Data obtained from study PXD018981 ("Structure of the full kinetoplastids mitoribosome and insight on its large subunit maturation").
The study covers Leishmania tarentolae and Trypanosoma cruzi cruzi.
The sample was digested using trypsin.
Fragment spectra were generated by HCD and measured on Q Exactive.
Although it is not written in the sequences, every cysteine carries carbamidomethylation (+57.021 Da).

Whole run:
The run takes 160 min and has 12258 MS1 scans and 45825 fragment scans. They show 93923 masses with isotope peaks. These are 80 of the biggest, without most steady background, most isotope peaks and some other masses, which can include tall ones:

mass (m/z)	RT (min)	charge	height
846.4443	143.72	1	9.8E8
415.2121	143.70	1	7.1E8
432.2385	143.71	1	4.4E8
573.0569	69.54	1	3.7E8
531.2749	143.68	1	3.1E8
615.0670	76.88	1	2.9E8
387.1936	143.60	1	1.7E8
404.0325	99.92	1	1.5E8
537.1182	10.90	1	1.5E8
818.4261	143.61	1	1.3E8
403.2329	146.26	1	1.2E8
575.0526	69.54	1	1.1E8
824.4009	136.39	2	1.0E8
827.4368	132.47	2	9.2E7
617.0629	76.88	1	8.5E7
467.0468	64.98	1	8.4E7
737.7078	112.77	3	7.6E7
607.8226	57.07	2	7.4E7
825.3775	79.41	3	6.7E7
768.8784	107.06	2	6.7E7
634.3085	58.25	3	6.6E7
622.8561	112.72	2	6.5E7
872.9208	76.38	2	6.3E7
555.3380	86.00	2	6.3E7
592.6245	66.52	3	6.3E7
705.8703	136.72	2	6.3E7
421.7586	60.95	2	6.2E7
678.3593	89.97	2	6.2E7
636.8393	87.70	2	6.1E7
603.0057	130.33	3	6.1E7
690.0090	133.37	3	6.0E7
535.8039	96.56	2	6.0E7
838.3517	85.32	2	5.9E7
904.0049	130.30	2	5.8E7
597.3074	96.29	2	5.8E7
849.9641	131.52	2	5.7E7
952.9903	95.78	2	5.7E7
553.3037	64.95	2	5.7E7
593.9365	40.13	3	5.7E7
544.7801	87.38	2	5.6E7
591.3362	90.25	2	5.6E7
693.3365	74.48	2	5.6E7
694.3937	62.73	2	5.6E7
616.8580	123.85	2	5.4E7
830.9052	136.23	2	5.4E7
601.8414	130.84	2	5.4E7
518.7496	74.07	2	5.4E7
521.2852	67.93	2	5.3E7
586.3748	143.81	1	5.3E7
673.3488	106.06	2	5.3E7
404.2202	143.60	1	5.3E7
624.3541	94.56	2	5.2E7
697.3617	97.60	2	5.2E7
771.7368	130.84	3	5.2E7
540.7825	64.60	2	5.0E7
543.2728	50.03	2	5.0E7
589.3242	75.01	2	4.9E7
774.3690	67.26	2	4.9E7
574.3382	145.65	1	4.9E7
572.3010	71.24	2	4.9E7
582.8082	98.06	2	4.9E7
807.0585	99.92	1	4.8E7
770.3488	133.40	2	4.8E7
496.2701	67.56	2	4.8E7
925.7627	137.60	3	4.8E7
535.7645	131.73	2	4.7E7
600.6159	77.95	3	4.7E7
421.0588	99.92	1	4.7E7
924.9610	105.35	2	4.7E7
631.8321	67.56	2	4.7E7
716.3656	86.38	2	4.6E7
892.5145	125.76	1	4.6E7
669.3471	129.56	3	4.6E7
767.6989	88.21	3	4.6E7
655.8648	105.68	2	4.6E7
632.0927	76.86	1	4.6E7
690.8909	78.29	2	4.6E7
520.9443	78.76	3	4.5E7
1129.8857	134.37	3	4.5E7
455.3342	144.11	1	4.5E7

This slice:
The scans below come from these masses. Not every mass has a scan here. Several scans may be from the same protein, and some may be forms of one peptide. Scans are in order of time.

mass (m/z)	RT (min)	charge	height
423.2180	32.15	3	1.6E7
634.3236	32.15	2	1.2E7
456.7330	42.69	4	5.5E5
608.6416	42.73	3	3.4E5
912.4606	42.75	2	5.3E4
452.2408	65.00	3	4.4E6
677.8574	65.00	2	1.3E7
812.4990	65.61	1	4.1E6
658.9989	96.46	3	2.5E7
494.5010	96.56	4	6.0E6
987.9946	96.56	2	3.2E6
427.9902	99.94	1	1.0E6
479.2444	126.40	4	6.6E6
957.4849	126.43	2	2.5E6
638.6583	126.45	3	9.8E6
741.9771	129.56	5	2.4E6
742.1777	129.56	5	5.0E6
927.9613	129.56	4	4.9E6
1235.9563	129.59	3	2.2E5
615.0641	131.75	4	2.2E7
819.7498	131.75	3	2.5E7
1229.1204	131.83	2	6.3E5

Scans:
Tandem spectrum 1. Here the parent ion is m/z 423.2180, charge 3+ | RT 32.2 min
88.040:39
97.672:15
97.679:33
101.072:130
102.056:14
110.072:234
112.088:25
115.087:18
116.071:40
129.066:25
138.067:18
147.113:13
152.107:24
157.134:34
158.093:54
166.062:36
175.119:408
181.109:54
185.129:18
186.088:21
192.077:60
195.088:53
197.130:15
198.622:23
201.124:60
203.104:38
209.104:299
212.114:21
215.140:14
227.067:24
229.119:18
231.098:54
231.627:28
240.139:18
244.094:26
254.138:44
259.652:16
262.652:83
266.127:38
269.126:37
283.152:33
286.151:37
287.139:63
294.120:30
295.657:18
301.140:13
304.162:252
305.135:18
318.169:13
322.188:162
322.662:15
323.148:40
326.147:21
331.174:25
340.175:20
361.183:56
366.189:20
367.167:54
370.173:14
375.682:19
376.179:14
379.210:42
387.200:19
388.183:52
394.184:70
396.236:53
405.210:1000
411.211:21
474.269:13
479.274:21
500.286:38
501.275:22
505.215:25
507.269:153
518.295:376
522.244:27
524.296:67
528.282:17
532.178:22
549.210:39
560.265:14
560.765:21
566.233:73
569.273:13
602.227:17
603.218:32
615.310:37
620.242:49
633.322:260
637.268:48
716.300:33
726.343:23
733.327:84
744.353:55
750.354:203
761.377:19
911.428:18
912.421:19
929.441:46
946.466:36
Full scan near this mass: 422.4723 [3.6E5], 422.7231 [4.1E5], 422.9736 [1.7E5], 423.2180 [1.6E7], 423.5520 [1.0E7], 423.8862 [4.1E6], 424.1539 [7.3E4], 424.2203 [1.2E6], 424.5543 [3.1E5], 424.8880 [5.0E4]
Likeliest peptide: IAHGQQDLTER [0.99]
Protein: Uncharacterized protein (LtaPh_2719700, A0A640KKQ5)
Fragment ions: y1 (175.119), y2 (304.162), y3 (405.210), y4 (518.295), y4^2 (259.652), y5 (633.322), y6 (761.377), y8 (946.466), b2 (185.129), b3 (322.188), b4 (379.210), b5 (507.269), b5^2 (254.138), b6^2 (318.169), b7 (750.354), b7^2 (375.682), y1-17 (158.093), y2-18 (286.151), y2-17 (287.139), y3-18 (387.200), y3-17 (388.183), y4-18 (500.286), y5-18 (615.310), y6-17 (744.353), y8-17 (929.441), y10-17^2 (569.273), b7-17 (733.327), b7-17^2 (367.167), a2 (157.134), a5 (479.274), AH-28 internal (181.109), GQ internal (186.088), HG internal (195.088), LT-18 internal (197.130), DL-28 internal (201.124), TE-28 internal (203.104), AH internal (209.104), LT internal (215.140), DL internal (229.119), TE internal (231.098), QD internal (244.094), AHG internal (266.127), HGQ internal (323.148), AHGQ internal (394.184), D immonium (88.040), Q immonium (101.072), E immonium (102.056), H immonium (110.072), R-17 immonium (112.088)

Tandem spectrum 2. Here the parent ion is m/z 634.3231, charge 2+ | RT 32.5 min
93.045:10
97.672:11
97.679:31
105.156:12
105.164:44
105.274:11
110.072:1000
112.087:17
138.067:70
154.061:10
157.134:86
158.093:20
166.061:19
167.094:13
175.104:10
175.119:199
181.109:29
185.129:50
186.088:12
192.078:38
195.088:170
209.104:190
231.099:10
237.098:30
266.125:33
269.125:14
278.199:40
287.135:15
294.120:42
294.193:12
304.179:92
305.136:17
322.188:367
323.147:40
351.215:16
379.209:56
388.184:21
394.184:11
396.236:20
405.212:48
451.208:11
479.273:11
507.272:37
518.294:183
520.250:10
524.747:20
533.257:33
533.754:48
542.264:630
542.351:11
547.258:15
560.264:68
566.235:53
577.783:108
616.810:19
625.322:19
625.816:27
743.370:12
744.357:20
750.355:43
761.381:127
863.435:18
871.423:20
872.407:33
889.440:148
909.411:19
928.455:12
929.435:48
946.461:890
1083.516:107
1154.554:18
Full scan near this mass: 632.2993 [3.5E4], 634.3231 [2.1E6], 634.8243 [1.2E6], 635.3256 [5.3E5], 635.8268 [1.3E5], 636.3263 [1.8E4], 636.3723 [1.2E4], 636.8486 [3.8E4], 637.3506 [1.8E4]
The same neutral mass as scan 1, in a different charge state and at about the same time. The peaks in common include that scan's b4, b5, b7, y1, y3, y4, y6 and y8.
Likeliest peptide: IAHGQQDLTER [0.99]
Protein: Uncharacterized protein (LtaPh_2719700, A0A640KKQ5)
Fragment ions: y1 (175.119), y3 (405.212), y4 (518.294), y6 (761.381), y7 (889.440), y8 (946.461), y9 (1083.516), y9^2 (542.264), y10 (1154.554), y10^2 (577.783), b2 (185.129), b3 (322.188), b4 (379.209), b5 (507.272), b7 (750.355), b8 (863.435), y1-17 (158.093), y2-17 (287.135), y3-17 (388.184), y6-18 (743.370), y6-17 (744.357), y7-18 (871.423), y7-17 (872.407), y8-18 (928.455), y8-17 (929.435), y9-18^2 (533.257), y9-17^2 (533.754), b3-18 (304.179), a2 (157.134), a3 (294.193), a4 (351.215), a5 (479.273), precursor-18^2 (625.322), precursor-17^2 (625.816), HG-28 internal (167.094), AH-28 internal (181.109), GQ internal (186.088), HG internal (195.088), AH internal (209.104), TE internal (231.099), AHG internal (266.125), HGQ internal (323.147), AHGQ internal (394.184), HGQQ internal (451.208), H immonium (110.072), R-17 immonium (112.087)

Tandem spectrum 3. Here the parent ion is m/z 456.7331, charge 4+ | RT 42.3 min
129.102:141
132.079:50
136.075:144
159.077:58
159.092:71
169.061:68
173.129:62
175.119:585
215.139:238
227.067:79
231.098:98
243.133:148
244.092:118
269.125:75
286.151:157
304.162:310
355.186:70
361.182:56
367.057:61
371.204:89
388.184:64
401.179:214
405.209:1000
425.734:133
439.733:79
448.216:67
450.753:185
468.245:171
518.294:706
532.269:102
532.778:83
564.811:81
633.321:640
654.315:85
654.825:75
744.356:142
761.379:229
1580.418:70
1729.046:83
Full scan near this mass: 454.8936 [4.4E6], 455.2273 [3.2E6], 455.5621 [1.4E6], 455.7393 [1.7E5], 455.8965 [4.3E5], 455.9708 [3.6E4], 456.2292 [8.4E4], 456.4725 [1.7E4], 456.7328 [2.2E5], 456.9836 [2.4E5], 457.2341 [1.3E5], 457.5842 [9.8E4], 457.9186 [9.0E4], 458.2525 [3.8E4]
Relative to scan 1, this peptide measures about 556.27 Da heavier. The peaks in common include scan 1's y1, y2, y3, y4, y5 and y6. Shifted by that mass, divided by the ion's charge: that scan's b5^2 to 532.269 (b9^2 here).
Likeliest peptide: REDRIAHGQQDLTER [0.99]
Protein: Uncharacterized protein (LtaPh_2719700, A0A640KKQ5)
Fragment ions: y1 (175.119), y2 (304.162), y3 (405.209), y4 (518.294), y5 (633.321), y6 (761.379), b2 (286.151), b3 (401.179), b6^2 (371.204), b7^2 (439.733), b8^2 (468.245), b9^2 (532.269), b9^3 (355.186), y3-17 (388.184), y6-17 (744.356), b2-17 (269.125), LT internal (215.139), TE internal (231.098), QD internal (244.092)

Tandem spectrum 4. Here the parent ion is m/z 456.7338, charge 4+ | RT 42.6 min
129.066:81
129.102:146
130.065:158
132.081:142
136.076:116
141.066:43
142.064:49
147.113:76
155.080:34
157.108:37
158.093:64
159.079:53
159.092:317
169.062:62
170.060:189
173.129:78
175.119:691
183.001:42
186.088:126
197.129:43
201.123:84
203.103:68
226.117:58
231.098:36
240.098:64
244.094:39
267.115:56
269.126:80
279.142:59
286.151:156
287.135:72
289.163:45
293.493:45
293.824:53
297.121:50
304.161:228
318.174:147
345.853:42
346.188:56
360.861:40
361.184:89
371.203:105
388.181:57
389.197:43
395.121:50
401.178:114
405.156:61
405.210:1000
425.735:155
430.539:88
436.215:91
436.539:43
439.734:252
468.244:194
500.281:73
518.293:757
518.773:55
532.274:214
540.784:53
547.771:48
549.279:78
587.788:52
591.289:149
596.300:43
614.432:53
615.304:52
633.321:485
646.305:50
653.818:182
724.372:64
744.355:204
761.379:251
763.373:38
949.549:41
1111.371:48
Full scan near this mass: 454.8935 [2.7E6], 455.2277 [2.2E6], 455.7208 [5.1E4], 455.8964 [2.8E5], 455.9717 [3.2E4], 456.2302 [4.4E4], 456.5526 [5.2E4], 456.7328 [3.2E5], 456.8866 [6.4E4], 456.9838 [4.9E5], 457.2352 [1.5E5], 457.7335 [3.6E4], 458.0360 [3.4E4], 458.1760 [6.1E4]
Same precursor as scan 3 and at about the same time. Shared peaks include scan 3's b8^2, b9^2, y1, y2, y3, y4, y5 and y6.
Likeliest peptide: REDRIAHGQQDLTER [0.99]
Protein: Uncharacterized protein (LtaPh_2719700, A0A640KKQ5)
Fragment ions: y1 (175.119), y2 (304.161), y3 (405.210), y4 (518.293), y5 (633.321), y6 (761.379), b2 (286.151), b3 (401.178), b4^2 (279.142), b6^2 (371.203), b7^2 (439.734), b7^3 (293.493), b8^2 (468.244), b9^2 (532.274), b10^2 (596.300), b11^2 (653.818), b11^3 (436.215), y1-18 (157.108), y1-17 (158.093), y2-17 (287.135), y3-17 (388.181), y4-18 (500.281), y5-18 (615.304), y6-17 (744.355), b2-17 (269.126), b6-17 (724.372), b10-17^2 (587.788), GQ internal (186.088), TE-28 internal (203.103), TE internal (231.098), QD internal (244.094)

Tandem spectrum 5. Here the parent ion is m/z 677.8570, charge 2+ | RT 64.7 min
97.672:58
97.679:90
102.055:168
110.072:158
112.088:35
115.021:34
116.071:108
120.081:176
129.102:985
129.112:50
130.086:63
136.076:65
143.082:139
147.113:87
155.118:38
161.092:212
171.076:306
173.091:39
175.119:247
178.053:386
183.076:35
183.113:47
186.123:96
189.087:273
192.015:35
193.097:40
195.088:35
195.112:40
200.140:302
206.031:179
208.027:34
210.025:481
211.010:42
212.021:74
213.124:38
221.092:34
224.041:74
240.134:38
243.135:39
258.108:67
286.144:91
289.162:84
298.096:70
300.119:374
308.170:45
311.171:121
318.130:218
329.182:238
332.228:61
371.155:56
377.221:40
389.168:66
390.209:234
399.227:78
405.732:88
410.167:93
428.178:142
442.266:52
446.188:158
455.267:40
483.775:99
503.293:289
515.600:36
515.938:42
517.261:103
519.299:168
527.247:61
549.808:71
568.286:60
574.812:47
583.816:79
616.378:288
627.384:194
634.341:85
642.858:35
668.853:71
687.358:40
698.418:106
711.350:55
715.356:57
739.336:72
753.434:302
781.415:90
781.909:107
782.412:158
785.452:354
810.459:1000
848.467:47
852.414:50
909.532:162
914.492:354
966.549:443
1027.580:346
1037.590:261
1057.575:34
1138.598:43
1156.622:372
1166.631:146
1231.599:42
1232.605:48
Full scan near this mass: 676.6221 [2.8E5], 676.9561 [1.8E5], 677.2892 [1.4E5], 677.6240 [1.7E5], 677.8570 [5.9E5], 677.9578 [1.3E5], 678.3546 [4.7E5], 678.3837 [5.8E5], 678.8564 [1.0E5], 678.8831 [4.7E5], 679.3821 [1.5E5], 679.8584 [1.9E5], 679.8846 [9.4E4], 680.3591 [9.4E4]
Likeliest peptide: STEAGVGHLLTNR [0.99]
Protein: Uncharacterized protein (LtaPh_2719700, A0A640KKQ5)
Fragment ions: y1 (175.119), y2 (289.162), y3 (390.209), y4 (503.293), y5 (616.378), y6 (753.434), y6^2 (377.221), y7 (810.459), y7^2 (405.732), y8 (909.532), y8^2 (455.267), y9 (966.549), y9^2 (483.775), y10 (1037.590), y10^2 (519.299), y11 (1166.631), y11^2 (583.816), y12^2 (634.341), b2 (189.087), b3 (318.130), b4 (389.168), b5 (446.188), b8 (739.336), b9 (852.414), y11-18^2 (574.812), b2-18 (171.076), b3-18 (300.119), b4-18 (371.155), b5-18 (428.178), b6-18 (527.247), a2 (161.092), precursor-18^2 (668.853), GH internal (195.088), EAG internal (258.108), GHL internal (308.170), E immonium (102.055), H immonium (110.072), R-17 immonium (112.088), R immonium (129.112)
Probably mixed in: AKELESAPLIER [z=2] - b2 (200.140), b3 (329.182), b4 (442.266), y5 (627.384), y6 (698.418), y7 (785.452), y8 (914.492), y9 (1027.580), y10 (1156.622)

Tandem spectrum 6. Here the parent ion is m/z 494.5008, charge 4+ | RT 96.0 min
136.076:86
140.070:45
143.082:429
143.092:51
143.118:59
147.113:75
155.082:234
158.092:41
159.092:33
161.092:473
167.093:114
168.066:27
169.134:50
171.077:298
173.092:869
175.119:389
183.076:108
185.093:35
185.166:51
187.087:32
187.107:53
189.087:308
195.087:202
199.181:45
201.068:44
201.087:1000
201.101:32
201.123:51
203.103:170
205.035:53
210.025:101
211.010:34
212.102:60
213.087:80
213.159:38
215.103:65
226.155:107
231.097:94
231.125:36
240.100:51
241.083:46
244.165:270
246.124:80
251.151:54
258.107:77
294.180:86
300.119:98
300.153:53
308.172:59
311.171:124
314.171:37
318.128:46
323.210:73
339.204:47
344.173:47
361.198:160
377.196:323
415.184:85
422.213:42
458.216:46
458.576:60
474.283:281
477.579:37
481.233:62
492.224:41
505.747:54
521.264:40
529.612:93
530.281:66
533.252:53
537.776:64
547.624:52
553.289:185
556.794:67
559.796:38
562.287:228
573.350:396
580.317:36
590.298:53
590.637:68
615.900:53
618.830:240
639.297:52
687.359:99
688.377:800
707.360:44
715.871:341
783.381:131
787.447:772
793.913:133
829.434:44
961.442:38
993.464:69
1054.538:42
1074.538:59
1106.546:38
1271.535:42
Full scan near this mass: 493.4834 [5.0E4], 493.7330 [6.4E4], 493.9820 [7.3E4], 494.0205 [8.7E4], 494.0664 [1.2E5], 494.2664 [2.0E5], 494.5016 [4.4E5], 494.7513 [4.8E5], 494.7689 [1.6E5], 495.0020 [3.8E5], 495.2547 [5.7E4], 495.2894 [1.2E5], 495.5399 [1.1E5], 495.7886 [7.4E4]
Compared with scan 5, this peptide measures about 620.27 Da heavier. Recurring here: scan 5's b2, b3 and y1. Shifted by that mass, divided by the ion's charge: that scan's y6^2 to 687.359 (y11^2 here), y7^2 to 715.871 (y12^2 here), y9^2 to 793.913 (y14^2 here), y10^2 to 829.434 (y15^2 here).
Likeliest peptide: STEAGVGHLLTNRFDMAR [0.99]
Protein: Uncharacterized protein (LtaPh_2719700, A0A640KKQ5)
Fragment ions: y1 (175.119), y3 (377.196), y4 (492.224), y5 (639.297), y8^2 (505.747), y9^2 (562.287), y10^2 (618.830), y11^2 (687.359), y11^3 (458.576), y12^2 (715.871), y12^3 (477.579), y14^2 (793.913), y14^3 (529.612), y15^2 (829.434), y15^3 (553.289), b2 (189.087), b3 (318.128), y1-17 (158.092), y8-17 (993.464), y9-17 (1106.546), y12-17^2 (707.360), b2-18 (171.077), b3-18 (300.119), a2 (161.092), EAG-18 internal (240.100), EAG internal (258.107), GHL internal (308.172)
Probably mixed in: AEVDVIWR [z=2] - b2 (201.087), b3 (300.153), y2 (361.198), b4 (415.184), y3 (474.283), y4 (573.350), y5 (688.377), y6 (787.447)

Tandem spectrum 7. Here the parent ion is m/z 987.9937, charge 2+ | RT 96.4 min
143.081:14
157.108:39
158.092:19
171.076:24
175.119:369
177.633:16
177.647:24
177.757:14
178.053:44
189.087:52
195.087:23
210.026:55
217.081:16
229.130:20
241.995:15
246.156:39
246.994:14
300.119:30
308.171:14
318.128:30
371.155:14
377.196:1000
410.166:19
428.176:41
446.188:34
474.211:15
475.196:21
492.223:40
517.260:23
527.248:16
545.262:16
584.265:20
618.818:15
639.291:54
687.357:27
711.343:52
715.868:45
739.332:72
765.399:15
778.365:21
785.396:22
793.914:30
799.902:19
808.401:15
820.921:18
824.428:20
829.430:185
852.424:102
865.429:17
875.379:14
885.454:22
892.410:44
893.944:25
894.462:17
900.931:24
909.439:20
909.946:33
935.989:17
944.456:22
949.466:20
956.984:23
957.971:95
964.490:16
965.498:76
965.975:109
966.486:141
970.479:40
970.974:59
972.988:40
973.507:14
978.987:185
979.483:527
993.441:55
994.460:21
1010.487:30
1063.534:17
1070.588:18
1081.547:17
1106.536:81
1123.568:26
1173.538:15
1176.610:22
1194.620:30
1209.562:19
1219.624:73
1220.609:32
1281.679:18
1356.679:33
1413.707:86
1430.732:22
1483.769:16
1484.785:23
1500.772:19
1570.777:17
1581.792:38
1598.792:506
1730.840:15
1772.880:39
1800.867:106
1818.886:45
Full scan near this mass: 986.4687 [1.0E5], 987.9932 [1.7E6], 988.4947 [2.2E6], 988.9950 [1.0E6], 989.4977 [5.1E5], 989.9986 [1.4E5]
Same neutral mass as scan 6, in a different charge state and at about the same time. The peaks in common include scan 6's y1, y3, y4, y5, y11^2, y12^2, y14^2 and y15^2.
Likeliest peptide: STEAGVGHLLTNRFDMAR [0.99]
Protein: Uncharacterized protein (LtaPh_2719700, A0A640KKQ5)
Fragment ions: y1 (175.119), y2 (246.156), y3 (377.196), y4 (492.223), y5 (639.291), y7 (909.439), y8 (1010.487), y9 (1123.568), y11^2 (687.357), y12 (1430.732), y12^2 (715.868), y13^2 (765.399), y14^2 (793.914), y15^2 (829.430), y16^2 (893.944), b2 (189.087), b3 (318.128), b5 (446.188), b6 (545.262), b8 (739.332), b9 (852.424), b10 (965.498), b14 (1483.769), b15 (1598.792), b15^2 (799.902), b16^2 (865.429), b17 (1800.867), b17^2 (900.931), y1-18 (157.108), y1-17 (158.092), y2-17 (229.130), y4-18 (474.211), y4-17 (475.196), y6-17 (778.365), y7-17 (892.410), y8-17 (993.441), y9-17 (1106.536), y10-17 (1219.624), y11-17 (1356.679), y12-17 (1413.707), y14-17^2 (785.396), y15-17^2 (820.921), y16-17^2 (885.454), b2-18 (171.076), b3-18 (300.119), b4-18 (371.155), b5-18 (428.176), b6-18 (527.248), b7-18 (584.265), a6 (517.260), a8 (711.343), a9 (824.428), a17 (1772.880), precursor-18^2 (978.987), precursor-17^2 (979.483), GH internal (195.087), GHL internal (308.171), b14 iso1 (1484.785)

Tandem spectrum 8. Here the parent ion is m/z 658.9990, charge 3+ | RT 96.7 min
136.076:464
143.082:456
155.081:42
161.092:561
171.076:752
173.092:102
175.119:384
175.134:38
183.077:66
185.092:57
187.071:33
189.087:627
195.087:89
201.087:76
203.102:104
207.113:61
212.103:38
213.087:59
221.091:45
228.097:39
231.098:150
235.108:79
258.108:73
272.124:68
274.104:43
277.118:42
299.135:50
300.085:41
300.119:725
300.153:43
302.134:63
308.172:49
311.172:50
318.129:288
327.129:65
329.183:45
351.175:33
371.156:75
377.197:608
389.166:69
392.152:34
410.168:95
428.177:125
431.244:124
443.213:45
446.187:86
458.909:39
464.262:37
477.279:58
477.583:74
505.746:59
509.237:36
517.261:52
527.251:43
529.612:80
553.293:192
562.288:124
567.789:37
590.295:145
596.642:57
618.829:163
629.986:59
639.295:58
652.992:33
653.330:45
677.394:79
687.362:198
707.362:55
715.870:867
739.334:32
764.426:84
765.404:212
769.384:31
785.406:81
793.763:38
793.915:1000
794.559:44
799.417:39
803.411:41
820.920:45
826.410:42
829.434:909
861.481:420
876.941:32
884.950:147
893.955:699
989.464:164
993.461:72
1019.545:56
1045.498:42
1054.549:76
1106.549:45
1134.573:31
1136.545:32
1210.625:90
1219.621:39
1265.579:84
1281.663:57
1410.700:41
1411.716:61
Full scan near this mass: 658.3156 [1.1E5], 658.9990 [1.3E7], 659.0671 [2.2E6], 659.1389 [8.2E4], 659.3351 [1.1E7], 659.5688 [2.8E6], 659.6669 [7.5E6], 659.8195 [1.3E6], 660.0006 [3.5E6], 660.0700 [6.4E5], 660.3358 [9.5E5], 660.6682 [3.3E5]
The same neutral mass as scan 6, in a different charge state. Recurring here: scan 6's y8^2, y9^2, y10^2, y11^2, y12^2, y14^2, y15^2 and y15^3.
Likeliest peptide: STEAGVGHLLTNRFDMAR [0.99]
Protein: Uncharacterized protein (LtaPh_2719700, A0A640KKQ5)
Fragment ions: y1 (175.119), y3 (377.197), y5 (639.295), y8^2 (505.746), y9^2 (562.288), y10^2 (618.829), y11^2 (687.362), y12^2 (715.870), y13^2 (765.404), y14^2 (793.915), y15^2 (829.434), y15^3 (553.293), y16^2 (893.955), y17^3 (629.986), b2 (189.087), b3 (318.129), b4 (389.166), b5 (446.187), b8 (739.334), y8-17 (993.461), y9-17 (1106.549), y10-17 (1219.621), y12-17^2 (707.362), y14-17^2 (785.406), y15-17^2 (820.920), y16-18^2 (884.950), b2-18 (171.076), b3-18 (300.119), b4-18 (371.156), b5-18 (428.177), b6-18 (527.251), a2 (161.092), precursor-18^3 (652.992), EA-28 internal (173.092), EA-18 internal (183.077), GH internal (195.087), EA internal (201.087), TE-28 internal (203.102), TE-18 internal (213.087), TE internal (231.098), EAG internal (258.108), TEA internal (302.134), GHL internal (308.172), LTN-18 internal (311.172), LTN internal (329.183), GVGH internal (351.175), precursor-18^3 iso1 (653.330)

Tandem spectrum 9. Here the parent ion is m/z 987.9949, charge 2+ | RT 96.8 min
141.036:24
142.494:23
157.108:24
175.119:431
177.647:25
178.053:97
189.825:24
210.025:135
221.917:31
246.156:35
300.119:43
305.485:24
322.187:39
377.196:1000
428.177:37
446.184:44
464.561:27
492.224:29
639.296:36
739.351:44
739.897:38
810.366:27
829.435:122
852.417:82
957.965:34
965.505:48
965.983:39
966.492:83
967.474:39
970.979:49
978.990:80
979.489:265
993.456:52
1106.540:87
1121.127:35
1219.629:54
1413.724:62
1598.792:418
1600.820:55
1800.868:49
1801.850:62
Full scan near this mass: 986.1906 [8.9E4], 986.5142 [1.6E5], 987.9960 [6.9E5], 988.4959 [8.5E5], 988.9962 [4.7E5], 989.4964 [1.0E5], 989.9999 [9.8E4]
Same neutral mass as scan 8, at another charge and at about the same time. Recurring here: scan 8's b5, y1, y3, y5 and y15^2.
Likeliest peptide: STEAGVGHLLTNRFDMAR [0.99]
Protein: Uncharacterized protein (LtaPh_2719700, A0A640KKQ5)
Fragment ions: y1 (175.119), y2 (246.156), y3 (377.196), y4 (492.224), y5 (639.296), y15^2 (829.435), b5 (446.184), b9 (852.417), b10 (965.505), b15 (1598.792), b17 (1800.868), y1-18 (157.108), y8-17 (993.456), y9-17 (1106.540), y10-17 (1219.629), b3-18 (300.119), b5-18 (428.177), precursor-18^2 (978.990), precursor-17^2 (979.489)

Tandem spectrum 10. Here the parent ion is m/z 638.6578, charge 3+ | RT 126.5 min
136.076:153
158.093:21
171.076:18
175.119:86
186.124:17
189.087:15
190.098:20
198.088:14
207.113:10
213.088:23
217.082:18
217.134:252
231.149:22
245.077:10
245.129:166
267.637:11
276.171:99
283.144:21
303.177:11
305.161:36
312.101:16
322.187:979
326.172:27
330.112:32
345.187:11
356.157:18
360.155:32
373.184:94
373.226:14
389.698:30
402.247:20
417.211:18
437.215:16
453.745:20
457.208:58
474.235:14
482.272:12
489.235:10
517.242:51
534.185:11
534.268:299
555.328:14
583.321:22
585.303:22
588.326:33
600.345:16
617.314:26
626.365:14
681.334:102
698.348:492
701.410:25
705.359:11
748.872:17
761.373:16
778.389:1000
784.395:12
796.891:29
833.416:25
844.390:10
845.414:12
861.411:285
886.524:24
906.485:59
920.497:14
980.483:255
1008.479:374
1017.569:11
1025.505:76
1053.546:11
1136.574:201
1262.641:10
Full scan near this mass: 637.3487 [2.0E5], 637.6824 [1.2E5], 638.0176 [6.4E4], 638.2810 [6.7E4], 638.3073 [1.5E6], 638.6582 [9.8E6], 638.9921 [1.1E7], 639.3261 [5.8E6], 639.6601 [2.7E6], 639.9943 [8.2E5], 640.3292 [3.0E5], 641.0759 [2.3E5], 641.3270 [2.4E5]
Likeliest peptide: SERPLDYFKPFPDFR [0.99]
Protein: Uncharacterized protein (LtaPh_2719700, A0A640KKQ5)
Fragment ions: y1 (175.119), y2 (322.187), y3 (437.215), y4 (534.268), y4^2 (267.637), y5 (681.334), y6 (778.389), y6^2 (389.698), y7 (906.485), y7^2 (453.745), y8 (1053.546), b2 (217.082), b3 (373.184), b5 (583.321), b6 (698.348), b7 (861.411), b8 (1008.479), b9 (1136.574), b10^2 (617.314), b13^2 (796.891), y1-17 (158.093), y2-17 (305.161), y4-17 (517.242), b3-17 (356.157), b7-17 (844.390), a2 (189.087), a3 (345.187), a5 (555.328), a7 (833.416), a8 (980.483), PD internal (213.088), PF-28 internal (217.134), PF internal (245.129), FK internal (276.171), PLD internal (326.172), FPD internal (360.155), FKP internal (373.226), PFPD internal (457.208), RPLD internal (482.272), PLDY internal (489.235), Y immonium (136.076)
Probably mixed in: QSMASFDEMGKLWVQR [z=3] - y2 (303.177), y3 (402.247), y4 (588.326), y5 (701.410), y7 (886.524), y8 (1017.569)

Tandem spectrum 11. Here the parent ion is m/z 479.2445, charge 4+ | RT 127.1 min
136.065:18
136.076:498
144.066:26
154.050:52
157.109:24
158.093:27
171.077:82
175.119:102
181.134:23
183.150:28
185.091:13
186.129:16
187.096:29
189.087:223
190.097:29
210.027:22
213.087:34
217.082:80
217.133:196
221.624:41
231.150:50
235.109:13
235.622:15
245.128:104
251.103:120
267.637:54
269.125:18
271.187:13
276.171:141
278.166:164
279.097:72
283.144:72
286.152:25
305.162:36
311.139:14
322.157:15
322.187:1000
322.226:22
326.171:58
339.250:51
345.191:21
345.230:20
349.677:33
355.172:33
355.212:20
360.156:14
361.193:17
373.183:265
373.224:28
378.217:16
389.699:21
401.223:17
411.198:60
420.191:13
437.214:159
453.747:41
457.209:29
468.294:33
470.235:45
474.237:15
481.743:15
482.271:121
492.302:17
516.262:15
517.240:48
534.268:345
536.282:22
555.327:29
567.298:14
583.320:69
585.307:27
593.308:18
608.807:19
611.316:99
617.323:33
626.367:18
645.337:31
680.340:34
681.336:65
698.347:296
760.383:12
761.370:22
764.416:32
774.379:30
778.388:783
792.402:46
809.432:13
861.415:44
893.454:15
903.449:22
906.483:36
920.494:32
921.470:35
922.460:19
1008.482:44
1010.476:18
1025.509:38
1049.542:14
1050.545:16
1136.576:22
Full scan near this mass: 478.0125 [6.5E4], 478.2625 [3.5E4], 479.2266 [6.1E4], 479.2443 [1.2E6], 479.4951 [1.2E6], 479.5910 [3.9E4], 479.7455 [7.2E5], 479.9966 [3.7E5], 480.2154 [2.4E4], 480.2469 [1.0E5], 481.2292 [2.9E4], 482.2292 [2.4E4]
The same neutral mass as scan 10, at another charge. Shared peaks include scan 10's y3, y4, y4^2, y5, y6, y6^2, y7 and y7^2.
Likeliest peptide: SERPLDYFKPFPDFR [0.99]
Protein: Uncharacterized protein (LtaPh_2719700, A0A640KKQ5)
Fragment ions: y1 (175.119), y2 (322.187), y3 (437.214), y4 (534.268), y4^2 (267.637), y5 (681.336), y6 (778.388), y6^2 (389.699), y7 (906.483), y7^2 (453.747), y9^2 (608.807), b2 (217.082), b3 (373.183), b3^2 (187.096), b4 (470.235), b4^2 (235.622), b5 (583.320), b6 (698.347), b6^2 (349.677), b7 (861.415), b8 (1008.482), b9 (1136.576), b10^2 (617.323), y1-18 (157.109), y1-17 (158.093), y2-17 (305.162), y3-17 (420.191), y4-18 (516.262), y4-17 (517.240), y6-18 (760.383), y6-17 (761.370), b3-18 (355.172), b6-18 (680.340), a2 (189.087), a3 (345.191), a5 (555.327), PD-28 internal (185.091), PD internal (213.087), PF-28 internal (217.133), PF internal (245.128), DY-28 internal (251.103), FK internal (276.171), DY internal (279.097), YF-28 internal (283.144), ER internal (286.152), YF internal (311.139), PLD internal (326.171), FPD internal (360.156), FKP internal (373.224), PFPD internal (457.209), RPLD internal (482.271), Y immonium (136.076)

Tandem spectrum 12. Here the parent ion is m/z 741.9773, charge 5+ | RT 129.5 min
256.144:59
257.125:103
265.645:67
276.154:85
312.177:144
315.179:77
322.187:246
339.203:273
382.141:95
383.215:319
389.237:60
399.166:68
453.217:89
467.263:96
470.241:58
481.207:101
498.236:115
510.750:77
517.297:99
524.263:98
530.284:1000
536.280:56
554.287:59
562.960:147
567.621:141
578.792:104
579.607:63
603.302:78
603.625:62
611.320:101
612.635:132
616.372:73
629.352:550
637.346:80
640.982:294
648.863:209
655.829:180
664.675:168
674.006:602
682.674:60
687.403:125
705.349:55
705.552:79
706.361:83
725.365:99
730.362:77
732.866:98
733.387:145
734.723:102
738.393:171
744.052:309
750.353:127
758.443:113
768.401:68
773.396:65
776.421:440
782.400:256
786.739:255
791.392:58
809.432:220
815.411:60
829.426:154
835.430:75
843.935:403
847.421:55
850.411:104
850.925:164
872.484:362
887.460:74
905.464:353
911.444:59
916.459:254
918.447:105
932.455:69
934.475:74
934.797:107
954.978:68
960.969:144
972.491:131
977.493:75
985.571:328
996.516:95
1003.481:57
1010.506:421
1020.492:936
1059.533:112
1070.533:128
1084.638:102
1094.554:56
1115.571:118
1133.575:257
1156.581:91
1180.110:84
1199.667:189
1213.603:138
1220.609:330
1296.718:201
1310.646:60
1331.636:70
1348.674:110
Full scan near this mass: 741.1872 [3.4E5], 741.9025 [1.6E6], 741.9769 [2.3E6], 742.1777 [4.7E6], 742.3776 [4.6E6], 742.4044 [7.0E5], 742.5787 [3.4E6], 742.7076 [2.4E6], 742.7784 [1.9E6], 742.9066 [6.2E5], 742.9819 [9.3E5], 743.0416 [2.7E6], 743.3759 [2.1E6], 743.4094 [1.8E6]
Likeliest peptide: IAHGQQDLTERNTVHYGVPIQQSIDEFVFAHR [0.99]
Protein: Uncharacterized protein (LtaPh_2719700, A0A640KKQ5)
Fragment ions: y2 (312.177), y3 (383.215), y4 (530.284), y4^2 (265.645), y5 (629.352), y5^2 (315.179), y6 (776.421), y7 (905.464), y8 (1020.492), y8^2 (510.750), y9 (1133.575), y10 (1220.609), y11 (1348.674), y14^2 (843.935), y14^3 (562.960), b3 (322.187), b7 (750.353), b13^2 (732.866), b14^2 (782.400), b15^2 (850.925), b15^3 (567.621), b16^2 (932.455), b17^2 (960.969), b17^3 (640.982), b18^2 (1010.506), b18^3 (674.006), b19^3 (706.361), b20^2 (1115.571), b20^3 (744.052), b21^3 (786.739), b22^3 (829.426), b25^3 (934.475), b26^3 (977.493), b28^3 (1059.533), y7-18 (887.460), y11-17 (1331.636), y14-17^2 (835.430), b14-18^2 (773.396), QQ internal (257.125), PIQ internal (339.203), PIQQ internal (467.263)
Probably mixed in: WPDVINAAVQIEK [z=2] - y2 (276.154), b3 (399.166), b4 (498.236), y4 (517.297), b5 (611.320), y5 (616.372), y6 (687.403), b6 (725.365), y7 (758.443), y8 (872.484), y9 (985.571), y10 (1084.638), y11 (1199.667), y12 (1296.718)

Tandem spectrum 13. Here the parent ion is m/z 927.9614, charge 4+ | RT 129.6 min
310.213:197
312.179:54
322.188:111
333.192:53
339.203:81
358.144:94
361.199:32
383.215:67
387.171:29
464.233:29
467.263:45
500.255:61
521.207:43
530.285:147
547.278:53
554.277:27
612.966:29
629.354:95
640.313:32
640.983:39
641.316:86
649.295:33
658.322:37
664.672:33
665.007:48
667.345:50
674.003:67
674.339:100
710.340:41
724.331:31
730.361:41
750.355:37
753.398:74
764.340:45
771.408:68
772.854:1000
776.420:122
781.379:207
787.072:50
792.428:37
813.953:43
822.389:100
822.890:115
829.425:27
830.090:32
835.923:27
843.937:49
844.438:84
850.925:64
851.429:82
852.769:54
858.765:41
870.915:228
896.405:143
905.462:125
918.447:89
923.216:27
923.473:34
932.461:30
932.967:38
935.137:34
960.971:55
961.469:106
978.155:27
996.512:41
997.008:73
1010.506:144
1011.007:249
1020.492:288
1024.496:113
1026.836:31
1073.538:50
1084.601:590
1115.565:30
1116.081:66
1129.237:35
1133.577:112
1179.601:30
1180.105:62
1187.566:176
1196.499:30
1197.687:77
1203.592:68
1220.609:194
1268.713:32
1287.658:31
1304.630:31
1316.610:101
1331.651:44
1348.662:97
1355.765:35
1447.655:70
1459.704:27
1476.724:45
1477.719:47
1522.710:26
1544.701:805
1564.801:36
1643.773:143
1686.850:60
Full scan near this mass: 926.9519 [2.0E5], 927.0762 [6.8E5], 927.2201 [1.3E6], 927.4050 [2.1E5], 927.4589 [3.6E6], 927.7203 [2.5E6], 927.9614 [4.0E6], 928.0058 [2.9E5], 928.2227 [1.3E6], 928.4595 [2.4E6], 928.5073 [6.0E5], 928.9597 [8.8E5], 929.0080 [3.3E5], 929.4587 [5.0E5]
Likeliest peptide: IAHGQQDLTERNTVHYGVPIQQSIDEFVFAHR picked at isotope +3 [0.80]; or IAHGQQDLTERN[+0.9840]TVHYGVPIQQSIDEFVFAHR picked at isotope +2 [0.10]
Protein: Uncharacterized protein (LtaPh_2719700, A0A640KKQ5)
Fragment ions (best match): y2 (312.179), y3 (383.215), y4 (530.285), y5 (629.354), y6 (776.420), y7 (905.462), y8 (1020.492), y9 (1133.577), y10 (1220.609), y11 (1348.662), y12 (1476.724), y14 (1686.850), y14^2 (843.937), b3 (322.188), b7 (750.355), b15^2 (850.925), b16^2 (932.461), b17^2 (960.971), b17^3 (640.983), b18^2 (1010.506), b18^3 (674.003), b20^2 (1115.565), b21^2 (1179.601), b22^3 (829.425), y10-17 (1203.592), y11-17 (1331.651), y12-17 (1459.704), b4-18 (361.199), VPI internal (310.213), PIQ internal (339.203), PIQQ internal (467.263), b17^3 iso1 (641.316), b18^3 iso1 (674.339), y14^2 iso1 (844.438), b15^2 iso1 (851.429), b16^2 iso1 (932.967), b17^2 iso1 (961.469), b18^2 iso1 (1011.007), b21^2 iso1 (1180.105), y12 iso1 (1477.719)

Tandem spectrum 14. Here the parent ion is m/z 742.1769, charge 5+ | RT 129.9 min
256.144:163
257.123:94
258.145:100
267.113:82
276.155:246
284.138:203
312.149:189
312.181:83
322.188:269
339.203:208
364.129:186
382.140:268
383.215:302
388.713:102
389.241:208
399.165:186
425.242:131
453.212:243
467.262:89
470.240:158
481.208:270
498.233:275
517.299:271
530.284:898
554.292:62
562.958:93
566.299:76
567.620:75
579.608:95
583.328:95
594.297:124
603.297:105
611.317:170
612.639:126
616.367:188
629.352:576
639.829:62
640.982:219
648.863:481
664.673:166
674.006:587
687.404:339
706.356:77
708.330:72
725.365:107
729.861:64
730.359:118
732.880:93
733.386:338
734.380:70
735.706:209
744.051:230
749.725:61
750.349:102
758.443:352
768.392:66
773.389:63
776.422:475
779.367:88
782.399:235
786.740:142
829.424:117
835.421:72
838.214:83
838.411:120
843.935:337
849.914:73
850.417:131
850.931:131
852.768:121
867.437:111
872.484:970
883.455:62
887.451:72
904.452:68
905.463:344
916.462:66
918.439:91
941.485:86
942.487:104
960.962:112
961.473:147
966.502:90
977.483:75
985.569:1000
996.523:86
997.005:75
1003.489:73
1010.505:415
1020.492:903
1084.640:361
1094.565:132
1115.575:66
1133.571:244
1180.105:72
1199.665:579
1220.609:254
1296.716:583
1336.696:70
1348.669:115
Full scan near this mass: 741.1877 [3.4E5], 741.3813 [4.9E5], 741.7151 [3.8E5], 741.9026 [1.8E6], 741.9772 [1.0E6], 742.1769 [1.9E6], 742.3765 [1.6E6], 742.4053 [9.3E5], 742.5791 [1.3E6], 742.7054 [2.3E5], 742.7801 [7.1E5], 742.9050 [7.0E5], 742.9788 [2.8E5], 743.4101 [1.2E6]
Likeliest peptide: IAHGQQDLTERNTVHYGVPIQQSIDEFVFAHR picked at isotope +1 [0.99]
Protein: Uncharacterized protein (LtaPh_2719700, A0A640KKQ5)
Fragment ions: y2 (312.181), y3 (383.215), y4 (530.284), y5 (629.352), y6 (776.422), y6^2 (388.713), y7 (905.463), y8 (1020.492), y9 (1133.571), y10 (1220.609), y11 (1348.669), y14^2 (843.935), y14^3 (562.958), b3 (322.188), b7 (750.349), b14^2 (782.399), b15^2 (850.931), b15^3 (567.620), b17^2 (960.962), b17^3 (640.982), b18^2 (1010.505), b18^3 (674.006), b19^3 (706.356), b20^2 (1115.575), b20^3 (744.051), b21^3 (786.740), b22^3 (829.424), b26^3 (977.483), y7-18 (887.451), y12-18^2 (729.861), y12-17^2 (730.359), y14-17^2 (835.421), b14-18^2 (773.389), PIQ internal (339.203), PIQQ internal (467.262), PIQQS internal (554.292)

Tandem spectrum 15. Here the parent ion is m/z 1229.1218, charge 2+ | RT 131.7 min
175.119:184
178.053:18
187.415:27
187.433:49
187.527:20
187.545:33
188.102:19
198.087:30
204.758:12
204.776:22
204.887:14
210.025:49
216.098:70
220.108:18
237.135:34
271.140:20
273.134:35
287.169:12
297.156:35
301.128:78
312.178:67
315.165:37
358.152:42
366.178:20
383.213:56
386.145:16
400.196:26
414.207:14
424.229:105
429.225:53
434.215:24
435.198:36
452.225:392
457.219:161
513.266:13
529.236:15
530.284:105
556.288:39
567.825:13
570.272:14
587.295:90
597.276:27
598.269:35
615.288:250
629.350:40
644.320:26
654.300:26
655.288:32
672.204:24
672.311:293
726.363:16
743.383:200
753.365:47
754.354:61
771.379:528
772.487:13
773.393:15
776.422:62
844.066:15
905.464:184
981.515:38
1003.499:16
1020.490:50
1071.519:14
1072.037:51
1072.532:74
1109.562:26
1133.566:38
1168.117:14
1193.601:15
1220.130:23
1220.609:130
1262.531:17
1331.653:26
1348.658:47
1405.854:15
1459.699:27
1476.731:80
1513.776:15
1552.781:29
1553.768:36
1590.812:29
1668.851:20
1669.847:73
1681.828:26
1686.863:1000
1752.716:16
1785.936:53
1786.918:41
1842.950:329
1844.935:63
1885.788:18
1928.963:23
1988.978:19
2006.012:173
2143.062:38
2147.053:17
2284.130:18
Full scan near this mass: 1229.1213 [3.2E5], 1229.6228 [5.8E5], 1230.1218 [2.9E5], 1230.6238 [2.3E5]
Compared with scan 12, this peptide measures about 1248.62 Da lighter. The peaks in common include scan 12's y4, y5, y6, y7, y8, y9, y10 and y11.
Likeliest peptide: NTVHYGVPIQQSIDEFVFAHR [0.99]
Protein: Uncharacterized protein (LtaPh_2719700, A0A640KKQ5)
Fragment ions: y1 (175.119), y2 (312.178), y3 (383.213), y4 (530.284), y5 (629.350), y6 (776.422), y7 (905.464), y8 (1020.490), y9 (1133.566), y10 (1220.609), y11 (1348.658), y12 (1476.731), y14 (1686.863), y15 (1785.936), y16 (1842.950), y17 (2006.012), y17^2 (1003.499), y18 (2143.062), y18^2 (1072.037), b2 (216.098), b3 (315.165), b4 (452.225), b5 (615.288), b6 (672.311), b7 (771.379), b9 (981.515), b10 (1109.562), b14 (1552.781), b15 (1681.828), y11-17 (1331.653), y12-17 (1459.699), y14-18 (1668.851), y14-17 (1669.847), y17-17 (1988.978), b2-18 (198.087), b3-18 (297.156), b4-18 (434.215), b4-17 (435.198), b5-18 (597.276), b5-17 (598.269), b6-18 (654.300), b6-17 (655.288), b7-18 (753.365), b7-17 (754.354), a2 (188.102), a3 (287.169), a4 (424.229), a5 (587.295), a7 (743.383), precursor-18^2 (1220.130), VH internal (237.135), HY-28 internal (273.134), HY internal (301.128), HYG internal (358.152), VHY internal (400.196), VHYG internal (457.219), y18^2 iso1 (1072.532)

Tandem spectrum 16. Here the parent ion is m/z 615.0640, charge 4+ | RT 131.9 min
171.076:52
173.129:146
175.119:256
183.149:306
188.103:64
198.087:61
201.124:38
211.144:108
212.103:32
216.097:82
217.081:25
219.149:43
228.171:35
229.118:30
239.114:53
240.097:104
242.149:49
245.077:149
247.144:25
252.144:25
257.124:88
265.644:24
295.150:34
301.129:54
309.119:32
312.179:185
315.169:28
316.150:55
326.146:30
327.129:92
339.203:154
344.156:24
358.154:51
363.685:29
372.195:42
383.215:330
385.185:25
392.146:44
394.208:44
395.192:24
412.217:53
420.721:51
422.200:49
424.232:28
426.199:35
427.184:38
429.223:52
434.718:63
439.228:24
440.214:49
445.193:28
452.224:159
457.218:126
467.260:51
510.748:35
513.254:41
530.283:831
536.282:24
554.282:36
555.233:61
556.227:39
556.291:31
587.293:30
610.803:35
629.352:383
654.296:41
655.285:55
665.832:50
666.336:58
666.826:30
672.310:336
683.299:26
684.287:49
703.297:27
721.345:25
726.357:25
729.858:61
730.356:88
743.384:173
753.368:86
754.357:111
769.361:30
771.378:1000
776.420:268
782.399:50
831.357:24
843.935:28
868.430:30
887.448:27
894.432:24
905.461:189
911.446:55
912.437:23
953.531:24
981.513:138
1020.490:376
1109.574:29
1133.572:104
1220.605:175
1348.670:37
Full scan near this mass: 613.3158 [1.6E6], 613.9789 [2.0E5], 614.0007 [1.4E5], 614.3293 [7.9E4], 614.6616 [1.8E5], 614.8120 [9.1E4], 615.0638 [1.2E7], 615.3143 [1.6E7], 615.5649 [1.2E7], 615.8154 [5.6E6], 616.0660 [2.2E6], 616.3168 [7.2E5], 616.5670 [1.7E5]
The same neutral mass as scan 15, at another charge and at about the same time. Recurring here: scan 15's y4, y5, y6, y7, y8, y9, y10 and y11.
Likeliest peptide: NTVHYGVPIQQSIDEFVFAHR [0.99]
Protein: Uncharacterized protein (LtaPh_2719700, A0A640KKQ5)
Fragment ions: y1 (175.119), y2 (312.179), y3 (383.215), y4 (530.283), y4^2 (265.644), y5 (629.352), y6 (776.420), y7 (905.461), y8 (1020.490), y8^2 (510.748), y9 (1133.572), y10 (1220.605), y10^2 (610.803), y11 (1348.670), y14^2 (843.935), b2 (216.097), b3 (315.169), b4 (452.224), b6 (672.310), b7 (771.378), b8 (868.430), b8^2 (434.718), b9 (981.513), b10 (1109.574), y2-17 (295.150), y4-17 (513.254), y7-18 (887.448), y11-18^2 (665.832), y12-18^2 (729.858), y12-17^2 (730.356), b2-18 (198.087), b6-18 (654.296), b6-17 (655.285), b7-18 (753.368), b7-17 (754.357), a2 (188.103), a4 (424.232), a7 (743.384), TV-28 internal (173.129), PI-28 internal (183.149), TV internal (201.124), PI internal (211.144), DE-28 internal (217.081), FV-28 internal (219.149), ID internal (229.118), IQ internal (242.149), DE internal (245.077), FV internal (247.144), QQ internal (257.124), HY internal (301.129), SID internal (316.150), QQS-18 internal (326.146), PIQ internal (339.203), QQS internal (344.156), HYG internal (358.154), DEF internal (392.146), SIDE internal (445.193), VHYG internal (457.218), PIQQ internal (467.260), y11-18^2 iso1 (666.336)

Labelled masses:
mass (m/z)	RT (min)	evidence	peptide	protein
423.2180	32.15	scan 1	IAHGQQDLTER	Uncharacterized protein (A0A640KKQ5)
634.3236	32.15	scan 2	IAHGQQDLTER	Uncharacterized protein (A0A640KKQ5)
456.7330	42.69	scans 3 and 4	REDRIAHGQQDLTER	Uncharacterized protein (A0A640KKQ5)
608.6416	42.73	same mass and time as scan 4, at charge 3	REDRIAHGQQDLTER	Uncharacterized protein (A0A640KKQ5)
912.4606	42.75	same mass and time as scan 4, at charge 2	REDRIAHGQQDLTER	Uncharacterized protein (A0A640KKQ5)
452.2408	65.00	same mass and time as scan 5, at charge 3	STEAGVGHLLTNR	Uncharacterized protein (A0A640KKQ5)
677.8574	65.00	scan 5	STEAGVGHLLTNR	Uncharacterized protein (A0A640KKQ5)
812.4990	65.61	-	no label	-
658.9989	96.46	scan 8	STEAGVGHLLTNRFDMAR	Uncharacterized protein (A0A640KKQ5)
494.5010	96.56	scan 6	STEAGVGHLLTNRFDMAR	Uncharacterized protein (A0A640KKQ5)
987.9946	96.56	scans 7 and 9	STEAGVGHLLTNRFDMAR	Uncharacterized protein (A0A640KKQ5)
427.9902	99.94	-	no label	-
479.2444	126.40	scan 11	SERPLDYFKPFPDFR	Uncharacterized protein (A0A640KKQ5)
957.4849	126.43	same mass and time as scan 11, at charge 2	SERPLDYFKPFPDFR	Uncharacterized protein (A0A640KKQ5)
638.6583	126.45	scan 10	SERPLDYFKPFPDFR	Uncharacterized protein (A0A640KKQ5)
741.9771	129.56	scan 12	IAHGQQDLTERNTVHYGVPIQQSIDEFVFAHR	Uncharacterized protein (A0A640KKQ5)
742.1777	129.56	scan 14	IAHGQQDLTERNTVHYGVPIQQSIDEFVFAHR picked at isotope +1	Uncharacterized protein (A0A640KKQ5)
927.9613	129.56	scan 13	IAHGQQDLTERNTVHYGVPIQQSIDEFVFAHR picked at isotope +3 (uncertain)	Uncharacterized protein (A0A640KKQ5)
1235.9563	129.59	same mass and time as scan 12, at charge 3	IAHGQQDLTERNTVHYGVPIQQSIDEFVFAHR	Uncharacterized protein (A0A640KKQ5)
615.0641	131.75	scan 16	NTVHYGVPIQQSIDEFVFAHR	Uncharacterized protein (A0A640KKQ5)
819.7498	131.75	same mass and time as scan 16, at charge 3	NTVHYGVPIQQSIDEFVFAHR	Uncharacterized protein (A0A640KKQ5)
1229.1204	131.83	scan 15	NTVHYGVPIQQSIDEFVFAHR	Uncharacterized protein (A0A640KKQ5)

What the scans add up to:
- Scans 1, 2, 3, 4, 5, 6, 7, 8, 9, 10, 11, 12, 13, 14, 15 and 16: 7 peptides of Uncharacterized protein (LtaPh_2719700, A0A640KKQ5). These scans cover residues 480-533 and 537-551 of its 1249 residues.